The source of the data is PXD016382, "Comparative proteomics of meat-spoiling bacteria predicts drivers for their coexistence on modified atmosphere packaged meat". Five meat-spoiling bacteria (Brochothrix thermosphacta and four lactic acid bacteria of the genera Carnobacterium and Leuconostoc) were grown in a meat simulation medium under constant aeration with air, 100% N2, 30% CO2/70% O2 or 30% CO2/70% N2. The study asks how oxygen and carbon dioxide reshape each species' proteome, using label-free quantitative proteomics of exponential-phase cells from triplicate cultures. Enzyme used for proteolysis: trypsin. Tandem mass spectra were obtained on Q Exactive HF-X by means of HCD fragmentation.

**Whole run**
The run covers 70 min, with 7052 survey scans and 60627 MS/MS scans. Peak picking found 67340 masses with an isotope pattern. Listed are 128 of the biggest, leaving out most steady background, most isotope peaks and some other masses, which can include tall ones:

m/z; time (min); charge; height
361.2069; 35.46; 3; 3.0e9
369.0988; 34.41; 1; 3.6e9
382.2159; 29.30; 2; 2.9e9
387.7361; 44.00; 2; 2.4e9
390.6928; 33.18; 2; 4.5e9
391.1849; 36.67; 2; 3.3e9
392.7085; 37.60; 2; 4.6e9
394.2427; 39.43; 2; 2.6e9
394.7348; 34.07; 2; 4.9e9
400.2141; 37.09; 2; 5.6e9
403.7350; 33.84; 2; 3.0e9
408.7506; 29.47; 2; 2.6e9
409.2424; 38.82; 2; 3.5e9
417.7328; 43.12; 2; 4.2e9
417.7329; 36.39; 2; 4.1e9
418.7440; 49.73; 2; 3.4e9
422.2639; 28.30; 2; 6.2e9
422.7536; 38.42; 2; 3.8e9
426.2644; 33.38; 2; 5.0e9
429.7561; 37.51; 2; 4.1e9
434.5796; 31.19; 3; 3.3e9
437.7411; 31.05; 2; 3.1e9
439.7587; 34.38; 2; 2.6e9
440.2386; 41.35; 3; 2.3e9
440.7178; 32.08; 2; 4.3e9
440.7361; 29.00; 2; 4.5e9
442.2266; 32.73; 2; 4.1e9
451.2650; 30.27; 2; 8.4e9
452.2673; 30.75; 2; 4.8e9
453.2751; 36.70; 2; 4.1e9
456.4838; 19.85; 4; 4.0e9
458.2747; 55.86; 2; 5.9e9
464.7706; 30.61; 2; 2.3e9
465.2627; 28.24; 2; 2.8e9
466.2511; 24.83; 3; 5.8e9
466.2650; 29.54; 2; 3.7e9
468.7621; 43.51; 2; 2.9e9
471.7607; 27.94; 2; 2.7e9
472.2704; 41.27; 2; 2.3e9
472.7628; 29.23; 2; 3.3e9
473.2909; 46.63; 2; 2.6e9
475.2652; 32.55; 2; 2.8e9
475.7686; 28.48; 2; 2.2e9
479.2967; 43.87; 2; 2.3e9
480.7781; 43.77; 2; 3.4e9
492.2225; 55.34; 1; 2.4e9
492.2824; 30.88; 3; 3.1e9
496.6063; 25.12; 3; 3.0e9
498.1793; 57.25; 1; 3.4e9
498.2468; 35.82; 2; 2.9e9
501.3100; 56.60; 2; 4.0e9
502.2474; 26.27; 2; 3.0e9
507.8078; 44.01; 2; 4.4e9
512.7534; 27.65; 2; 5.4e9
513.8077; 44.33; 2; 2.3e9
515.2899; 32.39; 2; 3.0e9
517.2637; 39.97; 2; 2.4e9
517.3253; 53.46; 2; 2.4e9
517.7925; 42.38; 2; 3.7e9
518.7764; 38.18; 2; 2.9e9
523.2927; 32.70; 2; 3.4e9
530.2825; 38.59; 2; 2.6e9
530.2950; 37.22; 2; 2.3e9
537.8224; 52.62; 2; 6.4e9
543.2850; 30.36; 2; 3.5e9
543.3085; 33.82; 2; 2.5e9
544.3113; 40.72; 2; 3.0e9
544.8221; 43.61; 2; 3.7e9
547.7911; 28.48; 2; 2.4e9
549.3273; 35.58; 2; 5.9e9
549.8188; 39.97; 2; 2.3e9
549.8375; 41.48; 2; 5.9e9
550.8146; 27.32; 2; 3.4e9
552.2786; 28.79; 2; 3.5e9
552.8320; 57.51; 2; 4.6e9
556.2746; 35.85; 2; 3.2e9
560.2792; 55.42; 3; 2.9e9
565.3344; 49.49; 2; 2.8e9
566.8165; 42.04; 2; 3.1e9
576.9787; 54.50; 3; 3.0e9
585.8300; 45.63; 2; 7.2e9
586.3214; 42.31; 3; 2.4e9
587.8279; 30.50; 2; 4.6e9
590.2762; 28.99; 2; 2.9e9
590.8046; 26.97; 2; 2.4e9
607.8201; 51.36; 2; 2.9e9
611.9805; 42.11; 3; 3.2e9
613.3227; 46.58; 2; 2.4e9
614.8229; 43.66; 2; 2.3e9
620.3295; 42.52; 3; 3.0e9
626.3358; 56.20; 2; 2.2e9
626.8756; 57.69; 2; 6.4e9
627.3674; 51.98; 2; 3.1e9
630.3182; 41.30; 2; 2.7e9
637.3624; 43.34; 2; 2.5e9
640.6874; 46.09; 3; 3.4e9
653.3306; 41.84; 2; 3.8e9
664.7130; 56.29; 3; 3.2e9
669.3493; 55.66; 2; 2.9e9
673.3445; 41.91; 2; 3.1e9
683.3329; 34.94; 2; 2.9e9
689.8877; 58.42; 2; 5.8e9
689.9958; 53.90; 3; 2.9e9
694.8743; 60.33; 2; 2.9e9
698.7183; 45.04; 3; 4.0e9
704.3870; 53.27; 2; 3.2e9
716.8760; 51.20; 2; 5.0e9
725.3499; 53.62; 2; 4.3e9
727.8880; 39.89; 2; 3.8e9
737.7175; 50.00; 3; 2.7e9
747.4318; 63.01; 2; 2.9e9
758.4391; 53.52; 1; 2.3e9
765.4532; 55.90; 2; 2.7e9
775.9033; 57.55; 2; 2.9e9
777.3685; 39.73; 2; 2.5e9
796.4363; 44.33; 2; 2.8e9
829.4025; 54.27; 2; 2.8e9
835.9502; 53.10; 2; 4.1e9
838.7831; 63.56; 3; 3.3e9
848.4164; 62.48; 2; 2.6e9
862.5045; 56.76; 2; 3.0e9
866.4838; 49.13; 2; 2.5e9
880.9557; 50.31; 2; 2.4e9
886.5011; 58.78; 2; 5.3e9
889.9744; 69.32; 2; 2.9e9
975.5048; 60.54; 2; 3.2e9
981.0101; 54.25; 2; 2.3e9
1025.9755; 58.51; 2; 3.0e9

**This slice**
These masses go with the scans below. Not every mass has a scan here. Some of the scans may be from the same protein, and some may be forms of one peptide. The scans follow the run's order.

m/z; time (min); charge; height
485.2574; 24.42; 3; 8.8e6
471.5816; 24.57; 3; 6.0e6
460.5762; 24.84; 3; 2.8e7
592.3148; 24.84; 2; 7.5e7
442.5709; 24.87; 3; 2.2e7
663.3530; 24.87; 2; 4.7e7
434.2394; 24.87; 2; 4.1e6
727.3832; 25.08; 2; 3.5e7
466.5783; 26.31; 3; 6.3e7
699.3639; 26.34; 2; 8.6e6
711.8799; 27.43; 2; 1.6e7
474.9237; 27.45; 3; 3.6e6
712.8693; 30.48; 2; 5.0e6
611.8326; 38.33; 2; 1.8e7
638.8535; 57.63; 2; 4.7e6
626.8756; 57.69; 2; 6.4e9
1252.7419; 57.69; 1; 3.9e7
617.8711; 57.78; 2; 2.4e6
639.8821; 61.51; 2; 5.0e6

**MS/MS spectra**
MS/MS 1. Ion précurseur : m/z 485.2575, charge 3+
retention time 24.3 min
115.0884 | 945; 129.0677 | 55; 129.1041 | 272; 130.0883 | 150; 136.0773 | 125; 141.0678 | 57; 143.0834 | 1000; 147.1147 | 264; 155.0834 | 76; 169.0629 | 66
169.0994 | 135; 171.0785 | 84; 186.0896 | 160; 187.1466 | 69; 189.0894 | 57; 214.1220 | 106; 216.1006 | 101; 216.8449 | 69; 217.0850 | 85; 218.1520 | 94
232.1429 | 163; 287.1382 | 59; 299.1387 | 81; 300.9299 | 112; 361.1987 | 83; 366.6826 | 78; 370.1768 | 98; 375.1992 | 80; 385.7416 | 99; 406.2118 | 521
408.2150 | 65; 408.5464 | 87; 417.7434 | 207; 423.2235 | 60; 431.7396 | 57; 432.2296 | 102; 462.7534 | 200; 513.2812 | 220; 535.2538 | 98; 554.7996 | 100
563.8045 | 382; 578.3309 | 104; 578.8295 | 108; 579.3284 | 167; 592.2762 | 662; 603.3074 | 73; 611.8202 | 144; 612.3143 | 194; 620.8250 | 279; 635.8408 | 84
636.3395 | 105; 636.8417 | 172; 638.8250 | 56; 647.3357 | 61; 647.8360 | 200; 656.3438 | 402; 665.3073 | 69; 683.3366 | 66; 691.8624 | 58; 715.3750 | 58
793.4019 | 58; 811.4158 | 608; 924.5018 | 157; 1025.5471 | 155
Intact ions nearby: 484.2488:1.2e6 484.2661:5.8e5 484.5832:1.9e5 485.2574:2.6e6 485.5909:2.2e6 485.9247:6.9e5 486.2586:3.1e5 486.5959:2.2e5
Shortlist:
* AAANTTLPH(+57.02)SSGAAK, 0.70
From: Glyceraldehyde-3-phosphate dehydrogenase (gap, A0AB35FY40), if the peptide is right
Marked peaks: 115.0884 (a2) | 129.0677 (int GA) | 129.1041 (y1-H2O) | 130.0883 (y1-NH3) | 143.0834 (b2) | 147.1147 (y1) | 186.0896 (int AN) | 214.1220 (b3) | 216.1006 (int NT) | 218.1520 (y2) | 287.1382 (int ANT) | 406.2118 (y8^2) | 462.7534 (y9^2) | 513.2812 (y10^2) | 554.7996 (y11-H2O^2) | 563.8045 (y11^2) | 611.8202 (y12-H2O^2) | 612.3143 (y12-NH3^2) | 620.8250 (y12^2) | 647.3357 (y13-H2O^2) | 647.8360 (y13-NH3^2) | 656.3438 (y13^2) | 691.8624 (y14^2) | 793.4019 (y8-H2O) | 811.4158 (y8) | 924.5018 (y9) | 1025.5471 (y10)

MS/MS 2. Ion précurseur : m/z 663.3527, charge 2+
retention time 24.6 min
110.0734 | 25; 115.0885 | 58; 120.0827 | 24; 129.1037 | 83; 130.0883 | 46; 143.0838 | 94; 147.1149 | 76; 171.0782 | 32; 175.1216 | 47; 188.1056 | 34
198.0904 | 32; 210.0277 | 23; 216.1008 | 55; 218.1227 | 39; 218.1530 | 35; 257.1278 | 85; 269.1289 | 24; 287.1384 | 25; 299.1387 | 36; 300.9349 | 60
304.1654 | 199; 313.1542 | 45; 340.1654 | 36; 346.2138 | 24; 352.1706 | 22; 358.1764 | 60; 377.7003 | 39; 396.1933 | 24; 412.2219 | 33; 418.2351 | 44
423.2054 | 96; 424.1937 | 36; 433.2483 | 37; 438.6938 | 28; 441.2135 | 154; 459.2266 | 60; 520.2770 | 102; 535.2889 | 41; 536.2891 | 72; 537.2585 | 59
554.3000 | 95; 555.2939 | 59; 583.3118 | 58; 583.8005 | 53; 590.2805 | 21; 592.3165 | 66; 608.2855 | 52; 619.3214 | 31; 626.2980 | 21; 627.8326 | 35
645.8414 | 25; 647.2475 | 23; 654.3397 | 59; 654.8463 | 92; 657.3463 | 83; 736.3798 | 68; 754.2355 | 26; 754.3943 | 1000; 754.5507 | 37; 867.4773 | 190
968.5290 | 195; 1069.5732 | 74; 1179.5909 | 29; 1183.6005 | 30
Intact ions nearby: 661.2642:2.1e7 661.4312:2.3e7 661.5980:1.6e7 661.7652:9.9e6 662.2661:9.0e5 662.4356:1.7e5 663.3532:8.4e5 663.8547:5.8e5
Shortlist:
* AANTTLPHSSGAAK, 0.99
From: Glyceraldehyde-3-phosphate dehydrogenase (gap, A0AB35FY40)
Marked peaks: 110.0734 (H immonium) | 115.0885 (a2) | 129.1037 (y1-H2O) | 130.0883 (y1-NH3) | 143.0838 (b2) | 147.1149 (y1) | 188.1056 (int NT-CO) | 198.0904 (int NT-H2O) | 216.1008 (int NT) | 218.1530 (y2) | 257.1278 (b3) | 269.1289 (int ANT-H2O) | 287.1384 (int ANT) | 340.1654 (b4-H2O) | 346.2138 (y4) | 358.1764 (b4) | 377.7003 (y8^2) | 433.2483 (y5) | 441.2135 (b5-H2O) | 459.2266 (b5) | 520.2770 (y6) | 535.2889 (y11^2) | 554.3000 (b6-H2O) | 583.3118 (y12-H2O^2) | 583.8005 (y12-NH3^2) | 592.3165 (y12^2) | 619.3214 (y13-NH3^2) | 627.8326 (y13^2) | 654.3397 (p-H2O^2) | 654.8463 (p-NH3^2) | 657.3463 (y7) | 736.3798 (y8-H2O) | 754.3943 (y8) | 867.4773 (y9) | 968.5290 (y10) | 1069.5732 (y11) | 1179.5909 (b13)

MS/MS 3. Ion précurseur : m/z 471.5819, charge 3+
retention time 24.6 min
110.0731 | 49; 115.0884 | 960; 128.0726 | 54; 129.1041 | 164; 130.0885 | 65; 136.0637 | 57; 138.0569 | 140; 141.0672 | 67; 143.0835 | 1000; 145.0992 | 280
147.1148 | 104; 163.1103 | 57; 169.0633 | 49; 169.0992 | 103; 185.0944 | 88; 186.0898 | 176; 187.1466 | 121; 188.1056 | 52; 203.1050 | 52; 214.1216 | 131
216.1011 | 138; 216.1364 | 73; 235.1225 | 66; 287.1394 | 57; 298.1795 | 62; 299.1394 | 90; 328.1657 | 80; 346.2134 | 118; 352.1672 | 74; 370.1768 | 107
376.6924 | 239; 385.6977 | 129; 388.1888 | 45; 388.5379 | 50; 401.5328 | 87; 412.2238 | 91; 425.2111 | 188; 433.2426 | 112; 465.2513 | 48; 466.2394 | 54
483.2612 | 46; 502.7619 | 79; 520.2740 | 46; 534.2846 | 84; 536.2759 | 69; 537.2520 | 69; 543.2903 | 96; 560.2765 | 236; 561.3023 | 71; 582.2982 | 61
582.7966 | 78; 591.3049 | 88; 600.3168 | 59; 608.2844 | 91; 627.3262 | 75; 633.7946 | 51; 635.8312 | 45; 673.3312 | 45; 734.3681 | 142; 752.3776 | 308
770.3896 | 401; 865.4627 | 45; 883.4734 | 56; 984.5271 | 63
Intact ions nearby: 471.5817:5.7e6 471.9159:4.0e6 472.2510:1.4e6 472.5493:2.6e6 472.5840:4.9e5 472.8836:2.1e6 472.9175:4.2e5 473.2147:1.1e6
Compared with scan 2, the neutral mass is about 87.03 Da heavier. Shared peaks include that scan's b2, y1, y4, y5 and y6. Moved by the same mass, divided by the ion's charge: that scan's y12^2 to 635.8312 (y13^2 here).
Shortlist:
* AAANTTLPH(+15.99)SSGAAK, 0.65
* AAANTTLP(+15.99)HSSGAAK, 0.05
The site of the modification is ambiguous.
From: Glyceraldehyde-3-phosphate dehydrogenase (gap, A0AB35FY40), if the peptide is right
Marked peaks, assuming the first: 110.0731 (H immonium) | 115.0884 (a2) | 129.1041 (y1-H2O) | 130.0885 (y1-NH3) | 143.0835 (b2) | 145.0992 (y3^2) | 147.1148 (y1) | 185.0944 (int TT-H2O) | 186.0898 (int AN) | 188.1056 (int NT-CO) | 203.1050 (int TT) | 214.1216 (b3) | 216.1011 (int NT) | 287.1394 (int ANT) | 328.1657 (b4) | 346.2134 (y4) | 376.6924 (y8-H2O^2) | 385.6977 (y8^2) | 388.1888 (int ANTT) | 433.2426 (y5) | 465.2513 (int TLPH(+15.99)) | 520.2740 (y6) | 534.2846 (y11-H2O^2) | 543.2903 (y11^2) | 591.3049 (y12-H2O^2) | 600.3168 (y12^2) | 635.8312 (y13^2) | 673.3312 (y7) | 752.3776 (y8-H2O) | 770.3896 (y8) | 865.4627 (y9-H2O) | 883.4734 (y9) | 984.5271 (y10)

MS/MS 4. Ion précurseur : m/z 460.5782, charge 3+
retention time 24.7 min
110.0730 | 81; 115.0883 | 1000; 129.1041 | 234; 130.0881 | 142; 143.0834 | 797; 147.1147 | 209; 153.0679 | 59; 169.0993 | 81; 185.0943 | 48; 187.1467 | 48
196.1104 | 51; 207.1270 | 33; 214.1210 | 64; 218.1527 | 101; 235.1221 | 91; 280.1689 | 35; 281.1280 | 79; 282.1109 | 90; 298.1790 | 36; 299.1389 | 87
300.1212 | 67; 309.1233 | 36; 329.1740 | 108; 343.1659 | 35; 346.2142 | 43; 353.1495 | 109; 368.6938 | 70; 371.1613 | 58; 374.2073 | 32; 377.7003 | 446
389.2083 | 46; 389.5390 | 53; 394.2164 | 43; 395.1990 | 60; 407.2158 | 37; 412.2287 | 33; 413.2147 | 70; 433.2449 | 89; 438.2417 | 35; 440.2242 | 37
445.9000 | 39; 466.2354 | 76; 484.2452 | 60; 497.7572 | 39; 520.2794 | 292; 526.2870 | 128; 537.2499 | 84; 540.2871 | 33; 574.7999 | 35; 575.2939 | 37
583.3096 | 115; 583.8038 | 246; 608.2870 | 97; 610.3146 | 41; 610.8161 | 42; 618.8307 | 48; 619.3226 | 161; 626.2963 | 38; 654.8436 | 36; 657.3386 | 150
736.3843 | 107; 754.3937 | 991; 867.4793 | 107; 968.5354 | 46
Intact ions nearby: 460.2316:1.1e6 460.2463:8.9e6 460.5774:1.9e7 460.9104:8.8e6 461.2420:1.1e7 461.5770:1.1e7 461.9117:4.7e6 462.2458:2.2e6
Shortlist:
* AAAN(-17.03)TTLPHSSGAAK, 0.40
From: Glyceraldehyde-3-phosphate dehydrogenase (gap, A0AB35FY40), if the peptide is right
Marked peaks: 110.0730 (H immonium) | 115.0883 (a2) | 129.1041 (y1-H2O) | 130.0881 (y1-NH3) | 143.0834 (b2) | 147.1147 (y1) | 196.1104 (b3-H2O) | 207.1270 (int PH-CO) | 214.1210 (b3) | 218.1527 (y2) | 235.1221 (int PH) | 282.1109 (int N(-17.03)TT-H2O) | 300.1212 (int N(-17.03)TT) | 329.1740 (y7^2) | 346.2142 (y4) | 368.6938 (y8-H2O^2) | 371.1613 (int AN(-17.03)TT) | 377.7003 (y8^2) | 389.5390 (y12^3) | 413.2147 (y13^3) | 433.2449 (y5) | 520.2794 (y6) | 526.2870 (y11-H2O^2) | 537.2499 (int PHSSGA) | 574.7999 (y12-H2O^2) | 583.8038 (y12^2) | 610.3146 (y13-H2O^2) | 610.8161 (y13-H2O^2 iso1) | 619.3226 (y13^2) | 654.8436 (y14^2) | 657.3386 (y7) | 736.3843 (y8-H2O) | 754.3937 (y8) | 867.4793 (y9) | 968.5354 (y10)

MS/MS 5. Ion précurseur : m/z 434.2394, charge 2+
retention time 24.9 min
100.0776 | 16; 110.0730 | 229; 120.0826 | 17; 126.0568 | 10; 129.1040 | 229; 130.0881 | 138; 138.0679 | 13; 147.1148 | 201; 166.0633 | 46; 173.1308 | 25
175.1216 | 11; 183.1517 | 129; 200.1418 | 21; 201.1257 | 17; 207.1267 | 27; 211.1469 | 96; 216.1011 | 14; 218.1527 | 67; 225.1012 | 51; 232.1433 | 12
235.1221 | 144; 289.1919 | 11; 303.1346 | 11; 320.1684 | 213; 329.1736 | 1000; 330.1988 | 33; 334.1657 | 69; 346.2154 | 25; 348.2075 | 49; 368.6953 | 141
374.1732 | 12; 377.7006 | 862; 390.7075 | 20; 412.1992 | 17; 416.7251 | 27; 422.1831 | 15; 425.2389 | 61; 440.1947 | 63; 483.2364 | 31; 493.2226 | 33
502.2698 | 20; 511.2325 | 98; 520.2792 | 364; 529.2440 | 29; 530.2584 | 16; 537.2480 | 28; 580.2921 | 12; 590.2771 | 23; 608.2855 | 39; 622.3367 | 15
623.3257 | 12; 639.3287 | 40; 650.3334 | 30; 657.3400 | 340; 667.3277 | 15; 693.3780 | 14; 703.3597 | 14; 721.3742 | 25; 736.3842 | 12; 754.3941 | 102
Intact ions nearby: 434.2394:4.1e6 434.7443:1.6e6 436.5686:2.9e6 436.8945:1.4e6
Against scan 2, this peptide measures about 458.23 Da lighter. Recurring here: that scan's y1, y2, y4, y6, y7, y8 and y8^2. Moved by the same mass: that scan's b13 to 721.3742 (b8 here).
Shortlist:
* LPHSSGAAK, 0.90
From: Glyceraldehyde-3-phosphate dehydrogenase (gap, A0AB35FY40)
Marked peaks: 110.0730 (H immonium) | 129.1040 (y1-H2O) | 130.0881 (y1-NH3) | 147.1148 (y1) | 183.1517 (a2) | 200.1418 (y2-H2O) | 201.1257 (y2-NH3) | 207.1267 (int PH-CO) | 211.1469 (b2) | 216.1011 (int SGA) | 218.1527 (y2) | 225.1012 (int HS) | 235.1221 (int PH) | 289.1919 (y3) | 303.1346 (int SSGA) | 320.1684 (y7-H2O^2) | 329.1736 (y7^2) | 330.1988 (b3-H2O) | 346.2154 (y4) | 348.2075 (b3) | 368.6953 (y8-H2O^2) | 377.7006 (y8^2) | 425.2389 (p-H2O^2) | 502.2698 (y6-H2O) | 520.2792 (y6) | 537.2480 (int PHSSGA) | 622.3367 (a7) | 639.3287 (y7-H2O) | 650.3334 (b7) | 657.3400 (y7) | 693.3780 (a8) | 703.3597 (b8-H2O) | 721.3742 (b8) | 736.3842 (y8-H2O) | 754.3941 (y8)

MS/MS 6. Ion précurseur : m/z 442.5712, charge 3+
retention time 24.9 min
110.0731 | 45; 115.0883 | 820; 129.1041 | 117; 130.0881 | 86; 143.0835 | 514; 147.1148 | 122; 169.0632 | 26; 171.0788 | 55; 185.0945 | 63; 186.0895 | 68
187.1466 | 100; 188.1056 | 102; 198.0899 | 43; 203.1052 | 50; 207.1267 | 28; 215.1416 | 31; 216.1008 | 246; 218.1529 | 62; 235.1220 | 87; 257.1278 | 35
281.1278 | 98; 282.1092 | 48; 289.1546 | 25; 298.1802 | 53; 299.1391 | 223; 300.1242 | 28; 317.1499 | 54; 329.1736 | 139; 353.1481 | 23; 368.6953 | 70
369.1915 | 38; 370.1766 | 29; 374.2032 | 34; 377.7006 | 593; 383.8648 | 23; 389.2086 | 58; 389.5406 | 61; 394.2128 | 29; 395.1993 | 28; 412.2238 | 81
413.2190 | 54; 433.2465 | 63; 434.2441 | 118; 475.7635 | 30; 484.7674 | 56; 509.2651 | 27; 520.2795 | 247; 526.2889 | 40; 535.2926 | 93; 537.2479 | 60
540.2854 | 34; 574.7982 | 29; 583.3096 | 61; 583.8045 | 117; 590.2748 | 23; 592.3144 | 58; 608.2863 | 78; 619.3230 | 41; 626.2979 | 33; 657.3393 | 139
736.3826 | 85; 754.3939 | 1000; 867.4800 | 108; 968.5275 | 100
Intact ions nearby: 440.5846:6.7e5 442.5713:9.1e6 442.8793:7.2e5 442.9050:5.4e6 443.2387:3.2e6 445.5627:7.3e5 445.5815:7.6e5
The same neutral mass as scan 2, in a different charge state and at about the same time. The peaks in common include scan 2's y6, y7, y8, y8^2, y9, y10, y11^2 and y12^2.
Shortlist:
* AANTTLPHSSGAAK, 0.99
From: Glyceraldehyde-3-phosphate dehydrogenase (gap, A0AB35FY40)
Marked peaks: 110.0731 (H immonium) | 115.0883 (a2) | 129.1041 (y1-H2O) | 130.0881 (y1-NH3) | 143.0835 (b2) | 147.1148 (y1) | 185.0945 (int TT-H2O) | 186.0895 (int AN) | 187.1466 (int TL-CO) | 188.1056 (int NT-CO) | 198.0899 (int NT-H2O) | 203.1052 (int TT) | 207.1267 (int PH-CO) | 215.1416 (int TL) | 216.1008 (int NT) | 218.1529 (y2) | 235.1220 (int PH) | 257.1278 (b3) | 299.1391 (int NTT-H2O) | 317.1499 (int NTT) | 329.1736 (y7^2) | 368.6953 (y8-H2O^2) | 369.1915 (y8-NH3^2) | 377.7006 (y8^2) | 395.1993 (b8-NH3^2) | 433.2465 (y5) | 434.2441 (y9^2) | 475.7635 (y10-H2O^2) | 484.7674 (y10^2) | 520.2795 (y6) | 526.2889 (y11-H2O^2) | 535.2926 (y11^2) | 537.2479 (int PHSSGA) | 583.3096 (y12-H2O^2) | 583.8045 (y12-NH3^2) | 592.3144 (y12^2) | 619.3230 (y13-NH3^2) | 657.3393 (y7) | 736.3826 (y8-H2O) | 754.3939 (y8) | 867.4800 (y9) | 968.5275 (y10)

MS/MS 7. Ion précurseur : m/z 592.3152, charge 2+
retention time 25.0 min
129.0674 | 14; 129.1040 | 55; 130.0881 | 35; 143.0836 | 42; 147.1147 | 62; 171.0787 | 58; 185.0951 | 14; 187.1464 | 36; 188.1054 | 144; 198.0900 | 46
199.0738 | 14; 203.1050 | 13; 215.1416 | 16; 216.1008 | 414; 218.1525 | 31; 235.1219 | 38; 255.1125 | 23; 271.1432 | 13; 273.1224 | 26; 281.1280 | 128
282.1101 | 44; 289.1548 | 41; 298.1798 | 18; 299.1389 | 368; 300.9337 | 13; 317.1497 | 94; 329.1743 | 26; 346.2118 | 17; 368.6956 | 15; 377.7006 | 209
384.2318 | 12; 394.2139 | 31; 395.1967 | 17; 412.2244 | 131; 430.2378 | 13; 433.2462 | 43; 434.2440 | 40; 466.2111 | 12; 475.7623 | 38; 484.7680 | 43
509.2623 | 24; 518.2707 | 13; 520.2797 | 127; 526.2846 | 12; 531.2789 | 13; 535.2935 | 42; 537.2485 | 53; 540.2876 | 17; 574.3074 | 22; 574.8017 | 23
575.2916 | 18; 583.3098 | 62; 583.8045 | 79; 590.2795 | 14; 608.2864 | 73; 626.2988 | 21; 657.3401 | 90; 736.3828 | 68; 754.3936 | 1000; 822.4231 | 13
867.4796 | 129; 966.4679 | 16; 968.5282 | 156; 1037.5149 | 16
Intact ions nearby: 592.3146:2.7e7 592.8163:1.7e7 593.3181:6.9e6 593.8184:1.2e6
Against scan 2, the neutral mass is about 142.08 Da lighter. The two peak together, so the shorter may have broken off the longer in the ion source. Shared peaks include that scan's y5, y6, y7, y8, y8^2, y9, y10 and y11^2. Moved by the same mass: that scan's b4 to 216.1008 (b2 here), b5 to 317.1497 (b3 here), b13 to 1037.5149 (b11 here).
Shortlist:
* NTTLPHSSGAAK, 0.99
From: Glyceraldehyde-3-phosphate dehydrogenase (gap, A0AB35FY40)
Marked peaks: 129.0674 (int GA) | 129.1040 (y1-H2O) | 130.0881 (y1-NH3) | 143.0836 (int AA) | 147.1147 (y1) | 185.0951 (int TT-H2O) | 187.1464 (int TL-CO) | 188.1054 (a2) | 198.0900 (b2-H2O) | 199.0738 (b2-NH3) | 203.1050 (int TT) | 215.1416 (int TL) | 216.1008 (b2) | 218.1525 (y2) | 235.1219 (int PH) | 289.1548 (a3) | 299.1389 (b3-H2O) | 317.1497 (b3) | 329.1743 (y7^2) | 346.2118 (y4) | 368.6956 (y8-H2O^2) | 377.7006 (y8^2) | 412.2244 (b4-H2O) | 430.2378 (b4) | 433.2462 (y5) | 434.2440 (y9^2) | 466.2111 (int PHSSG) | 475.7623 (y10-H2O^2) | 484.7680 (y10^2) | 520.2797 (y6) | 526.2846 (y11-H2O^2) | 535.2935 (y11^2) | 537.2485 (int PHSSGA) | 583.3098 (p-H2O^2) | 583.8045 (p-NH3^2) | 657.3401 (y7) | 736.3828 (y8-H2O) | 754.3936 (y8) | 867.4796 (y9) | 966.4679 (b10) | 968.5282 (y10) | 1037.5149 (b11)

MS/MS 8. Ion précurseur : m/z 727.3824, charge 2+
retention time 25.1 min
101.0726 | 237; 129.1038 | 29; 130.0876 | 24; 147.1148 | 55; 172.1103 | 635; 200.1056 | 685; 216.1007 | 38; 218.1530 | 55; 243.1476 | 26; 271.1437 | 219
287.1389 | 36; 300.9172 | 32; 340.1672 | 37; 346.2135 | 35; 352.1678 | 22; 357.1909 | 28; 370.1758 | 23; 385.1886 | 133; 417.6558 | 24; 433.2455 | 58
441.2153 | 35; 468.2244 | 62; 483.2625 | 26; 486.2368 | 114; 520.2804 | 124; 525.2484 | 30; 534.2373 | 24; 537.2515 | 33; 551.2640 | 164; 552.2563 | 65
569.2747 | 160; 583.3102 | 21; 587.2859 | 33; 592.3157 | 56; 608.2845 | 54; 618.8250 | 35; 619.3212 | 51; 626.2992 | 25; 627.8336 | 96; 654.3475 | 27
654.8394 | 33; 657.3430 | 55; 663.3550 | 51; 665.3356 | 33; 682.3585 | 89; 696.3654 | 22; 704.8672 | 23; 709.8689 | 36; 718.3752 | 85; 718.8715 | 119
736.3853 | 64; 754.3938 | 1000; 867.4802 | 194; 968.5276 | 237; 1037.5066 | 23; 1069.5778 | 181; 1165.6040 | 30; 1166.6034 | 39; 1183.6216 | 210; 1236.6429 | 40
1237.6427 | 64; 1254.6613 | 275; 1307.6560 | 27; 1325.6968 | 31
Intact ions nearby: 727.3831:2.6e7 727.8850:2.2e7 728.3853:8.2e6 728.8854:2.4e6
Against scan 6, this peptide measures about 128.06 Da heavier. The peaks in common include scan 6's y2, y5, y6, y7, y8, y9, y10 and y12^2. Moved by the same mass: scan 6's b2 to 271.1437 (b3 here), b3 to 385.1886 (b4 here).
Shortlist:
* (+57.02)-AAANTTLPHSSGAAK, 0.85
From: Glyceraldehyde-3-phosphate dehydrogenase (gap, A0AB35FY40)
Marked peaks: 101.0726 (a1) | 129.1038 (y1-H2O) | 130.0876 (y1-NH3) | 147.1148 (y1) | 172.1103 (a2) | 200.1056 (b2) | 216.1007 (int NT) | 218.1530 (y2) | 243.1476 (a3) | 271.1437 (b3) | 287.1389 (int ANT) | 346.2135 (y4) | 357.1909 (a4) | 385.1886 (b4) | 433.2455 (y5) | 468.2244 (b5-H2O) | 486.2368 (b5) | 520.2804 (y6) | 537.2515 (int PHSSGA) | 569.2747 (b6-H2O) | 583.3102 (y12-H2O^2) | 587.2859 (b6) | 592.3157 (y12^2) | 618.8250 (y13-H2O^2) | 619.3212 (y13-NH3^2) | 627.8336 (y13^2) | 654.3475 (y14-H2O^2) | 654.8394 (y14-NH3^2) | 657.3430 (y7) | 663.3550 (y14^2) | 682.3585 (b7-H2O) | 718.3752 (p-H2O^2) | 718.8715 (p-NH3^2) | 736.3853 (y8-H2O) | 754.3938 (y8) | 867.4802 (y9) | 968.5276 (y10) | 1069.5778 (y11) | 1165.6040 (y12-H2O) | 1166.6034 (y12-NH3) | 1183.6216 (y12) | 1236.6429 (y13-H2O) | 1237.6427 (y13-NH3) | 1254.6613 (y13) | 1307.6560 (b14) | 1325.6968 (y14)

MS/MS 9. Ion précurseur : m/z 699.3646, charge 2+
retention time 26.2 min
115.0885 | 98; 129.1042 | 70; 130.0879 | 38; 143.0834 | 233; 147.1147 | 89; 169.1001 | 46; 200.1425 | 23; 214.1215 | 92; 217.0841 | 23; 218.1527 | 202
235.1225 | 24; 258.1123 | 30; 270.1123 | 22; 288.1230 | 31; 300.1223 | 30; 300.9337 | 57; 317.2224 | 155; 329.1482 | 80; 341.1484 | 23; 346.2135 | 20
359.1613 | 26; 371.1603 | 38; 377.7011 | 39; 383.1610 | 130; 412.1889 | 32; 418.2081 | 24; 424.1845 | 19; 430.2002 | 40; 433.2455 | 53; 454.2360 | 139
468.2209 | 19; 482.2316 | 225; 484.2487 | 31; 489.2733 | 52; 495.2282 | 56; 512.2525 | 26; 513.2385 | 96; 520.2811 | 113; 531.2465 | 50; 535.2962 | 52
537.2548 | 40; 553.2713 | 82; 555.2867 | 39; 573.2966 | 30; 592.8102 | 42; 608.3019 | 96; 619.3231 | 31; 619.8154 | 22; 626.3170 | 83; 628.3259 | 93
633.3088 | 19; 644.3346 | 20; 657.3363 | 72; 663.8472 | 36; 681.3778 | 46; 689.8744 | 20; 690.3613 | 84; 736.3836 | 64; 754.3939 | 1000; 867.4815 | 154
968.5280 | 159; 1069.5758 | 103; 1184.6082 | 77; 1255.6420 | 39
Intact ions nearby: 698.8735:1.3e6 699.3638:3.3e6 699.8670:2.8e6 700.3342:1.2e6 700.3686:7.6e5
Against scan 8, the neutral mass is about 56.04 Da lighter. Shared peaks include scan 8's y4, y5, y6, y7, y8, y9, y10 and y11. Shifted by that mass: that scan's b4 to 329.1482, b5 to 430.2002, b6 to 531.2465.
Shortlist:
* AAAN(+0.98)TTLPHSSGAAK, 0.99
From: Glyceraldehyde-3-phosphate dehydrogenase (gap, A0AB35FY40)
Marked peaks: 115.0885 (a2) | 129.1042 (y1-H2O) | 130.0879 (y1-NH3) | 143.0834 (b2) | 147.1147 (y1) | 200.1425 (y2-H2O) | 214.1215 (b3) | 217.0841 (int N(+0.98)T) | 218.1527 (y2) | 235.1225 (int PH) | 258.1123 (int AAN(+0.98)) | 270.1123 (int AN(+0.98)T-H2O) | 288.1230 (int AN(+0.98)T) | 329.1482 (b4) | 346.2135 (y4) | 359.1613 (int AAN(+0.98)T) | 377.7011 (y8^2) | 412.1889 (b5-H2O) | 430.2002 (b5) | 433.2455 (y5) | 513.2385 (b6-H2O) | 520.2811 (y6) | 531.2465 (b6) | 535.2962 (y11^2) | 592.8102 (y12^2) | 619.3231 (y13-H2O^2) | 619.8154 (y13-NH3^2) | 626.3170 (b7-H2O) | 628.3259 (y13^2) | 644.3346 (b7) | 657.3363 (y7) | 663.8472 (y14^2) | 690.3613 (p-H2O^2) | 736.3836 (y8-H2O) | 754.3939 (y8) | 867.4815 (y9) | 968.5280 (y10) | 1069.5758 (y11) | 1184.6082 (y12) | 1255.6420 (y13)

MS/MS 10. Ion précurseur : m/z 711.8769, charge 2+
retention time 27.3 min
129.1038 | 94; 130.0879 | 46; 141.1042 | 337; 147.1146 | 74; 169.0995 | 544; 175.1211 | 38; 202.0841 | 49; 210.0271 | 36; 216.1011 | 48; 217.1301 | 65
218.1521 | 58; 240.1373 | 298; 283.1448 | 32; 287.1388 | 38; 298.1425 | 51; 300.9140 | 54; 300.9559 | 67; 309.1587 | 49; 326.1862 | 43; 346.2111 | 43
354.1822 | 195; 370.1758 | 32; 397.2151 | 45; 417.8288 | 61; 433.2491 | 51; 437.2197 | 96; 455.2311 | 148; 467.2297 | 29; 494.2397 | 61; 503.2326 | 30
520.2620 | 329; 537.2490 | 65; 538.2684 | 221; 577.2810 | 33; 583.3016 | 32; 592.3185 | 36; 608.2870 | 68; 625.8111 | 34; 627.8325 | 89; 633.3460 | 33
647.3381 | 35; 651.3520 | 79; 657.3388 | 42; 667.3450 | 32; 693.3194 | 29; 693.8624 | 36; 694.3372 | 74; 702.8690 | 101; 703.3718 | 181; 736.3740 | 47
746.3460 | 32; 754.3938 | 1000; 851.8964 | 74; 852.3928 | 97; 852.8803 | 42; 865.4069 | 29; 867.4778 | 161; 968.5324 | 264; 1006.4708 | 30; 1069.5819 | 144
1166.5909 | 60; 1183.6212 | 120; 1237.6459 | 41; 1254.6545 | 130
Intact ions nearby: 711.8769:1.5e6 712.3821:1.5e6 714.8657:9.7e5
Relative to scan 9, this peptide measures about 25.02 Da heavier. Recurring here: scan 9's y2, y4, y5, y7, y8, y9, y10 and y11. Shifted by that mass: that scan's b4 to 354.1822, b5 to 455.2311.
Shortlist:
* (+26.02)-AAANTTLPHSSGAAK, 0.85
From: Glyceraldehyde-3-phosphate dehydrogenase (gap, A0AB35FY40)
Marked peaks: 129.1038 (y1-H2O) | 130.0879 (y1-NH3) | 141.1042 (a2) | 147.1146 (y1) | 169.0995 (b2) | 216.1011 (int NT) | 218.1521 (y2) | 240.1373 (b3) | 287.1388 (int ANT) | 326.1862 (a4) | 346.2111 (y4) | 354.1822 (b4) | 433.2491 (y5) | 437.2197 (b5-H2O) | 455.2311 (b5) | 537.2490 (int PHSSGA) | 538.2684 (b6-H2O) | 592.3185 (y12^2) | 627.8325 (y13^2) | 651.3520 (b7-H2O) | 657.3388 (y7) | 702.8690 (p-H2O^2) | 703.3718 (p-NH3^2) | 754.3938 (y8) | 867.4778 (y9) | 968.5324 (y10) | 1069.5819 (y11) | 1166.5909 (y12-NH3) | 1183.6212 (y12) | 1254.6545 (y13)

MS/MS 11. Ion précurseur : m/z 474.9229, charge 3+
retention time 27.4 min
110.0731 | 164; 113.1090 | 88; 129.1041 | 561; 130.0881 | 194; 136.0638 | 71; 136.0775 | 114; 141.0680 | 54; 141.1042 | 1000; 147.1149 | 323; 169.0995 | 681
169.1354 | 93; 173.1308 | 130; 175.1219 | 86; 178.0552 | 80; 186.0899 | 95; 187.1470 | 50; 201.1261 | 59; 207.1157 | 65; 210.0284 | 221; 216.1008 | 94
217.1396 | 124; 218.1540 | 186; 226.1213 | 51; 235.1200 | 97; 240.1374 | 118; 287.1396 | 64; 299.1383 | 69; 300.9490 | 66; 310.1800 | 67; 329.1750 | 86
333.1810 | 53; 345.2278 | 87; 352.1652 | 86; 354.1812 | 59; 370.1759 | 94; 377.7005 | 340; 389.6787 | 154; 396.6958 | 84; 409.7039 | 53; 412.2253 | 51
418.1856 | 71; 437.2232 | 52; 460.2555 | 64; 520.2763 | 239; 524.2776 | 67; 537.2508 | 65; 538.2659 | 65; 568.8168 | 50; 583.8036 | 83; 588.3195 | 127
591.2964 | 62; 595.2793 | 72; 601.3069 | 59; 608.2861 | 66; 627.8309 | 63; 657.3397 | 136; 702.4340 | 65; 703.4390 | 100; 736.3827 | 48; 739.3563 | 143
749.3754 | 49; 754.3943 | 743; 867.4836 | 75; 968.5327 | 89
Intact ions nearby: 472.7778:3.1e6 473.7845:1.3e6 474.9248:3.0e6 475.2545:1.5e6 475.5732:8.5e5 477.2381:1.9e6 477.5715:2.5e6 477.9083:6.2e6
Same neutral mass as scan 10, at another charge and at about the same time. Shared peaks include scan 10's b4, y1, y2, y7, y8, y9, y10 and y13^2.
Shortlist:
* (+26.02)-AAANTTLPHSSGAAK, 0.85
From: Glyceraldehyde-3-phosphate dehydrogenase (gap, A0AB35FY40)
Marked peaks: 110.0731 (H immonium) | 129.1041 (y1-H2O) | 130.0881 (y1-NH3) | 141.1042 (a2) | 147.1149 (y1) | 169.0995 (b2) | 186.0899 (int AN) | 201.1261 (y2-NH3) | 216.1008 (int NT) | 218.1540 (y2) | 235.1200 (int PH) | 240.1374 (b3) | 287.1396 (int ANT) | 329.1750 (y7^2) | 354.1812 (b4) | 377.7005 (y8^2) | 437.2232 (b5-H2O) | 520.2763 (y6) | 537.2508 (int PHSSGA) | 538.2659 (b6-H2O) | 583.8036 (y12-NH3^2) | 627.8309 (y13^2) | 657.3397 (y7) | 736.3827 (y8-H2O) | 754.3943 (y8) | 867.4836 (y9) | 968.5327 (y10)

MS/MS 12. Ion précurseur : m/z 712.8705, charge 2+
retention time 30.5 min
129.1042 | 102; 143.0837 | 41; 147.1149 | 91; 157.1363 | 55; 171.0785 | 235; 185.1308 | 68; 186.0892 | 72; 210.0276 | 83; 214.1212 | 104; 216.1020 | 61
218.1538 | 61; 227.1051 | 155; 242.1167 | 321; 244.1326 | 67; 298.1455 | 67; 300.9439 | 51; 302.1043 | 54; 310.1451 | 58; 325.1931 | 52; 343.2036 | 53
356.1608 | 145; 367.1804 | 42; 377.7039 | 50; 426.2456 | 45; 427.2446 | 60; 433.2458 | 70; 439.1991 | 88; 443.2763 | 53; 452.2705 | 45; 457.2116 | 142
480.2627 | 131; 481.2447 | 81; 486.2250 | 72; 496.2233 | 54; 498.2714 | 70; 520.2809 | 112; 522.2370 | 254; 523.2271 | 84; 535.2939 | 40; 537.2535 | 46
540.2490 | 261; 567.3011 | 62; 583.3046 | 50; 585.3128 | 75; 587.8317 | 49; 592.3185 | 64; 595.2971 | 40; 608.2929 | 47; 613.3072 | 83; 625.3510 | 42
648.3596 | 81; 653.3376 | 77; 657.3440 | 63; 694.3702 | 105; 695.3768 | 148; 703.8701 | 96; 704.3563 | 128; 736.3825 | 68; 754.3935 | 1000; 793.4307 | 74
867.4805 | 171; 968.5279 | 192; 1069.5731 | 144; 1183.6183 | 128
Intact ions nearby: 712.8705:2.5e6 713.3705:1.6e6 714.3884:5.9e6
Against scan 11, the neutral mass is about 1.98 Da heavier. Recurring here: scan 11's y1, y2, y6, y7, y8, y8^2, y9 and y10. Shifted by that mass: scan 11's b2 to 171.0785, b3 to 242.1167, b4 to 356.1608.
Shortlist:
* (+27.99)-AAANTTLPHSSGAAK, 0.85
From: Glyceraldehyde-3-phosphate dehydrogenase (gap, A0AB35FY40)
Marked peaks: 129.1042 (y1-H2O) | 143.0837 (a2) | 147.1149 (y1) | 171.0785 (b2) | 186.0892 (int AN) | 214.1212 (a3) | 216.1020 (int NT) | 218.1538 (y2) | 242.1167 (b3) | 356.1608 (b4) | 377.7039 (y8^2) | 433.2458 (y5) | 439.1991 (b5-H2O) | 457.2116 (b5) | 520.2809 (y6) | 535.2939 (y11^2) | 540.2490 (b6-H2O) | 583.3046 (y12-H2O^2) | 592.3185 (y12^2) | 595.2971 (b13-H2O^2) | 653.3376 (b7-H2O) | 657.3440 (y7) | 703.8701 (p-H2O^2) | 704.3563 (p-NH3^2) | 736.3825 (y8-H2O) | 754.3935 (y8) | 867.4805 (y9) | 968.5279 (y10) | 1069.5731 (y11) | 1183.6183 (y12)

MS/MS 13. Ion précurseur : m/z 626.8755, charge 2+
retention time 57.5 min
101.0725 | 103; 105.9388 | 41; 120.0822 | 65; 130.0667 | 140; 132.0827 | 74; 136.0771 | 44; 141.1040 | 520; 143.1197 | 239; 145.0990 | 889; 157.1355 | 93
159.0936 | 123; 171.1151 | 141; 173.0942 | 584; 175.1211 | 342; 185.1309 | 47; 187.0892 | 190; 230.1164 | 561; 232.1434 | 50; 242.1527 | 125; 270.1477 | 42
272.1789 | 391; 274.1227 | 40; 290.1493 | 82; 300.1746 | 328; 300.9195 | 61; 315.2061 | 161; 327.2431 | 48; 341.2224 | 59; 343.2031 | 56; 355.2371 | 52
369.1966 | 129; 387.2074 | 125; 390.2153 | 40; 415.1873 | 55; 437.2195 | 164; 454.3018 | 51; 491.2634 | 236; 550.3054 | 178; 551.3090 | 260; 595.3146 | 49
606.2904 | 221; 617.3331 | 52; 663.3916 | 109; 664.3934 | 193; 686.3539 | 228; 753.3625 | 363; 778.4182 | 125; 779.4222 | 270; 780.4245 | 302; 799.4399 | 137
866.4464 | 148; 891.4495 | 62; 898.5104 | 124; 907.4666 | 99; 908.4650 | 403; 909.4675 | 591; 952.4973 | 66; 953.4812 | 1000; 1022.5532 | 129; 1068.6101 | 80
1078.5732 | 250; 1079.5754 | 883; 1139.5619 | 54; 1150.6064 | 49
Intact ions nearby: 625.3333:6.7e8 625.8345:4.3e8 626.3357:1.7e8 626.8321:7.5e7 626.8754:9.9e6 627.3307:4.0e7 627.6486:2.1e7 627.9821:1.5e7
Shortlist:
* AIGLVIPELDGR, 0.90
From: Glyceraldehyde-3-phosphate dehydrogenase (gap, A0AB35FY40)
Marked peaks: 157.1355 (a2) | 175.1211 (y1) | 185.1309 (b2) | 232.1434 (y2) | 242.1527 (b3) | 327.2431 (a4) | 355.2371 (b4) | 686.3539 (y6) | 799.4399 (y7) | 898.5104 (y8) | 1068.6101 (y10)
Likely interfering peptide: TAGLEDIIFDR (2+, m/z 625.33): 173.0942 (b2) | 230.1164 (b3) | 290.1493 (y2) | 343.2031 (b4) | 437.2195 (y3) | 550.3054 (y4) | 663.3916 (y5) | 778.4182 (y6) | 907.4666 (y7)

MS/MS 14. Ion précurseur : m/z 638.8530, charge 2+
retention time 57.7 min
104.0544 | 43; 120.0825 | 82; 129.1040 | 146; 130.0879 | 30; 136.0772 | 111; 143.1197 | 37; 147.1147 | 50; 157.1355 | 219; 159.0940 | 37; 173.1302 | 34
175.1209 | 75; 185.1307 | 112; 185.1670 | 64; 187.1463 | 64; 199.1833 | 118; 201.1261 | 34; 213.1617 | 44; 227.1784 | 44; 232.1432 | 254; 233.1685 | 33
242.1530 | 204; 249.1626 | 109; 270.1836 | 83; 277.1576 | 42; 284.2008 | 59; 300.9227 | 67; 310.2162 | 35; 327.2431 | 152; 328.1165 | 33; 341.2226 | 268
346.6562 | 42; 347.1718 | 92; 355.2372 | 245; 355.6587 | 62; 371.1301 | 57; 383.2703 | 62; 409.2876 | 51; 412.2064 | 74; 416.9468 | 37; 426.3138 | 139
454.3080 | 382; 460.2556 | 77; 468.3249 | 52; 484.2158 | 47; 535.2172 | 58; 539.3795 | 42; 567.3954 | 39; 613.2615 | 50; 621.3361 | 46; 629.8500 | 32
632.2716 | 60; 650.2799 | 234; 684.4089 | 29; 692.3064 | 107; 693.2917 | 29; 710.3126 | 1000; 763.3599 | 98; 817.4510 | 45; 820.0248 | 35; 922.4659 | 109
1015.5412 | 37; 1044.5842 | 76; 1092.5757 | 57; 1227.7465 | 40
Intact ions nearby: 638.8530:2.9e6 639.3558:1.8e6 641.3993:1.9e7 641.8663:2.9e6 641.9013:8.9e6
Compared with scan 13, the neutral mass is about 23.95 Da heavier. Shared peaks include scan 13's b2, b3, b4, y1 and y2. Moved by the same mass: scan 13's y6 to 710.3126, y8 to 922.4659, y10 to 1092.5757.
Shortlist:
* AIGLVIPELDGR with an aluminium ion in place of three protons (+23.958 Da); the site is not settled, 0.90
From: Glyceraldehyde-3-phosphate dehydrogenase (gap, A0AB35FY40)
Marked peaks: 157.1355 (a2) | 175.1209 (y1) | 185.1307 (b2) | 185.1670 (int LV-CO) | 213.1617 (int LV) | 232.1432 (y2) | 242.1530 (b3) | 270.1836 (int GLV) | 284.2008 (int IGL) | 310.2162 (int VIP) | 327.2431 (a4) | 346.6562 (y6-H2O^2) | 347.1718 (y3) | 355.2372 (b4) | 355.6587 (y6^2) | 383.2703 (int IGLV) | 412.2064 (y7^2) | 426.3138 (a5) | 454.3080 (b5) | 460.2556 (y4) | 567.3954 (b6) | 613.2615 (y5) | 629.8500 (p-H2O^2) | 692.3064 (y6-H2O) | 693.2917 (y6-NH3) | 710.3126 (y6) | 817.4510 (b8) | 922.4659 (y8) | 1092.5757 (y10)

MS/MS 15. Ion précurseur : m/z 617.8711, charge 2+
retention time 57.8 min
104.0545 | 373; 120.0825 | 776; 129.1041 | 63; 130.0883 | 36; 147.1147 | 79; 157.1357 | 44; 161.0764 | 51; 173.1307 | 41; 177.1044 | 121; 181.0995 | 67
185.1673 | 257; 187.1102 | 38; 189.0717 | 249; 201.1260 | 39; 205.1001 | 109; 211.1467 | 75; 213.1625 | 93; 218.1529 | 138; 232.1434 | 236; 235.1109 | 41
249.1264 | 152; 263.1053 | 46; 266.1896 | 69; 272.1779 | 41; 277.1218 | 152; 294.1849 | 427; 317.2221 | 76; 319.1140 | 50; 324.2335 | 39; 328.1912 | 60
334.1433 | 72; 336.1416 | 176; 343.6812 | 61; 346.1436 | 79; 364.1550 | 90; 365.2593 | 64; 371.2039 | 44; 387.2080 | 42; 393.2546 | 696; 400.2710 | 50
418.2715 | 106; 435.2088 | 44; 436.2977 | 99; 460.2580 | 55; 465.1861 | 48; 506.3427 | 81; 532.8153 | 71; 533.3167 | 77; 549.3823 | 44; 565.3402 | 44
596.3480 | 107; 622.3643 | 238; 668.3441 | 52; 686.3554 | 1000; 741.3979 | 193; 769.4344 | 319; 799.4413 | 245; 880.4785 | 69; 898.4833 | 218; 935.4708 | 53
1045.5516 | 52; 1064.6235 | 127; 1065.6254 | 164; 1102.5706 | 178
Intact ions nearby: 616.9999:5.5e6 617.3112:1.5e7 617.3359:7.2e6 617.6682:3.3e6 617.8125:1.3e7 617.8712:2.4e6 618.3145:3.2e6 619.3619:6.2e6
Shortlist: none found

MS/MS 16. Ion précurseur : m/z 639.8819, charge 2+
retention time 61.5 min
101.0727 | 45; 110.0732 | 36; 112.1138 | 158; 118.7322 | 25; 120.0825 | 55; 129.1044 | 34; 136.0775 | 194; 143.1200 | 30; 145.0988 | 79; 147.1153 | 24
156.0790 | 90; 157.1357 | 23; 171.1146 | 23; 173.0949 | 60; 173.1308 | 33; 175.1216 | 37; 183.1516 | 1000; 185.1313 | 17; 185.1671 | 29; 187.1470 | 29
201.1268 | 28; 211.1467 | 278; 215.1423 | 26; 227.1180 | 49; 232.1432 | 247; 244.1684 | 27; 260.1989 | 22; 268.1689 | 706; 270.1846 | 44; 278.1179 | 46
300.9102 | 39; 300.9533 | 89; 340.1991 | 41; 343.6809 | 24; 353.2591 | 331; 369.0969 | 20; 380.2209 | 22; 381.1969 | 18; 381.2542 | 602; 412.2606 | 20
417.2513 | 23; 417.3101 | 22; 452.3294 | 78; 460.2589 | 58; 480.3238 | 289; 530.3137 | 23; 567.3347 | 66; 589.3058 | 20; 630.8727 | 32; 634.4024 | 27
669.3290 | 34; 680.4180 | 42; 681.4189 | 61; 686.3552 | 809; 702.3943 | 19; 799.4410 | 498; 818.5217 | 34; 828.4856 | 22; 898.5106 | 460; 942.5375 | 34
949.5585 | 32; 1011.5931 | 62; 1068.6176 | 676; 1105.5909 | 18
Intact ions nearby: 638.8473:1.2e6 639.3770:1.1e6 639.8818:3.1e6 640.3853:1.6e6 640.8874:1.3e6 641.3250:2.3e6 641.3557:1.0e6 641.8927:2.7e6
Compared with scan 13, the neutral mass is about 26.01 Da heavier. Shared peaks include that scan's y1, y2, y6, y7, y8 and y10. Shifted by that mass: scan 13's b2 to 211.1467, b3 to 268.1689, b4 to 381.2542.
Shortlist:
* (+26.02)-AIGLVIPELDGR, 0.90
From: Glyceraldehyde-3-phosphate dehydrogenase (gap, A0AB35FY40)
Marked peaks: 143.1200 (int IG-CO) | 171.1146 (int IG) | 175.1216 (y1) | 183.1516 (a2) | 211.1467 (b2) | 232.1432 (y2) | 268.1689 (b3) | 270.1846 (int GLV) | 343.6809 (y6^2) | 353.2591 (a4) | 381.2542 (b4) | 452.3294 (a5) | 460.2589 (y4) | 480.3238 (b5) | 589.3058 (y5) | 630.8727 (p-H2O^2) | 669.3290 (y6-NH3) | 686.3552 (y6) | 799.4410 (y7) | 898.5106 (y8) | 1011.5931 (y9) | 1068.6176 (y10)

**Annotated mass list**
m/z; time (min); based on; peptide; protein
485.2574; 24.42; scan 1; AAANTTLPH(+57.02)SSGAAK (uncertain); gap, if the peptide is right
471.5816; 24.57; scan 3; AAANTTLPH(+15.99)SSGAAK (uncertain); gap, if the peptide is right
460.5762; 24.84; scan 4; AAAN(-17.03)TTLPHSSGAAK (only a guess); gap, if the peptide is right
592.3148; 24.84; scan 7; NTTLPHSSGAAK; gap
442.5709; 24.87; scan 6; AANTTLPHSSGAAK; gap
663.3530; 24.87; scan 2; AANTTLPHSSGAAK; gap
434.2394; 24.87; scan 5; LPHSSGAAK; gap
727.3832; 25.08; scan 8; (+57.02)-AAANTTLPHSSGAAK; gap
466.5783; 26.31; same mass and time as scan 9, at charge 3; AAAN(+0.98)TTLPHSSGAAK; gap
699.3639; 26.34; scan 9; AAAN(+0.98)TTLPHSSGAAK; gap
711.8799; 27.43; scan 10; (+26.02)-AAANTTLPHSSGAAK; gap
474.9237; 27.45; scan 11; (+26.02)-AAANTTLPHSSGAAK; gap
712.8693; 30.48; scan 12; (+27.99)-AAANTTLPHSSGAAK; gap
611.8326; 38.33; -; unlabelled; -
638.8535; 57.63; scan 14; AIGLVIPELDGR plus an aluminium ion in place of three protons (+23.958 Da), site not determined; gap
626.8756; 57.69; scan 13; AIGLVIPELDGR; gap
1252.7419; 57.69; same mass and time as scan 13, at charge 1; AIGLVIPELDGR; gap
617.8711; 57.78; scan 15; unlabelled; -
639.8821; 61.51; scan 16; (+26.02)-AIGLVIPELDGR; gap

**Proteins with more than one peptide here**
- Scans 2, 5, 6, 7, 8, 9, 10, 11, 12, 13, 14 and 16: 5 peptides of Glyceraldehyde-3-phosphate dehydrogenase (gap, A0AB35FY40). These scans cover residues 206-232 of its 338 residues. Scans 1, 3 and 4 may belong here too.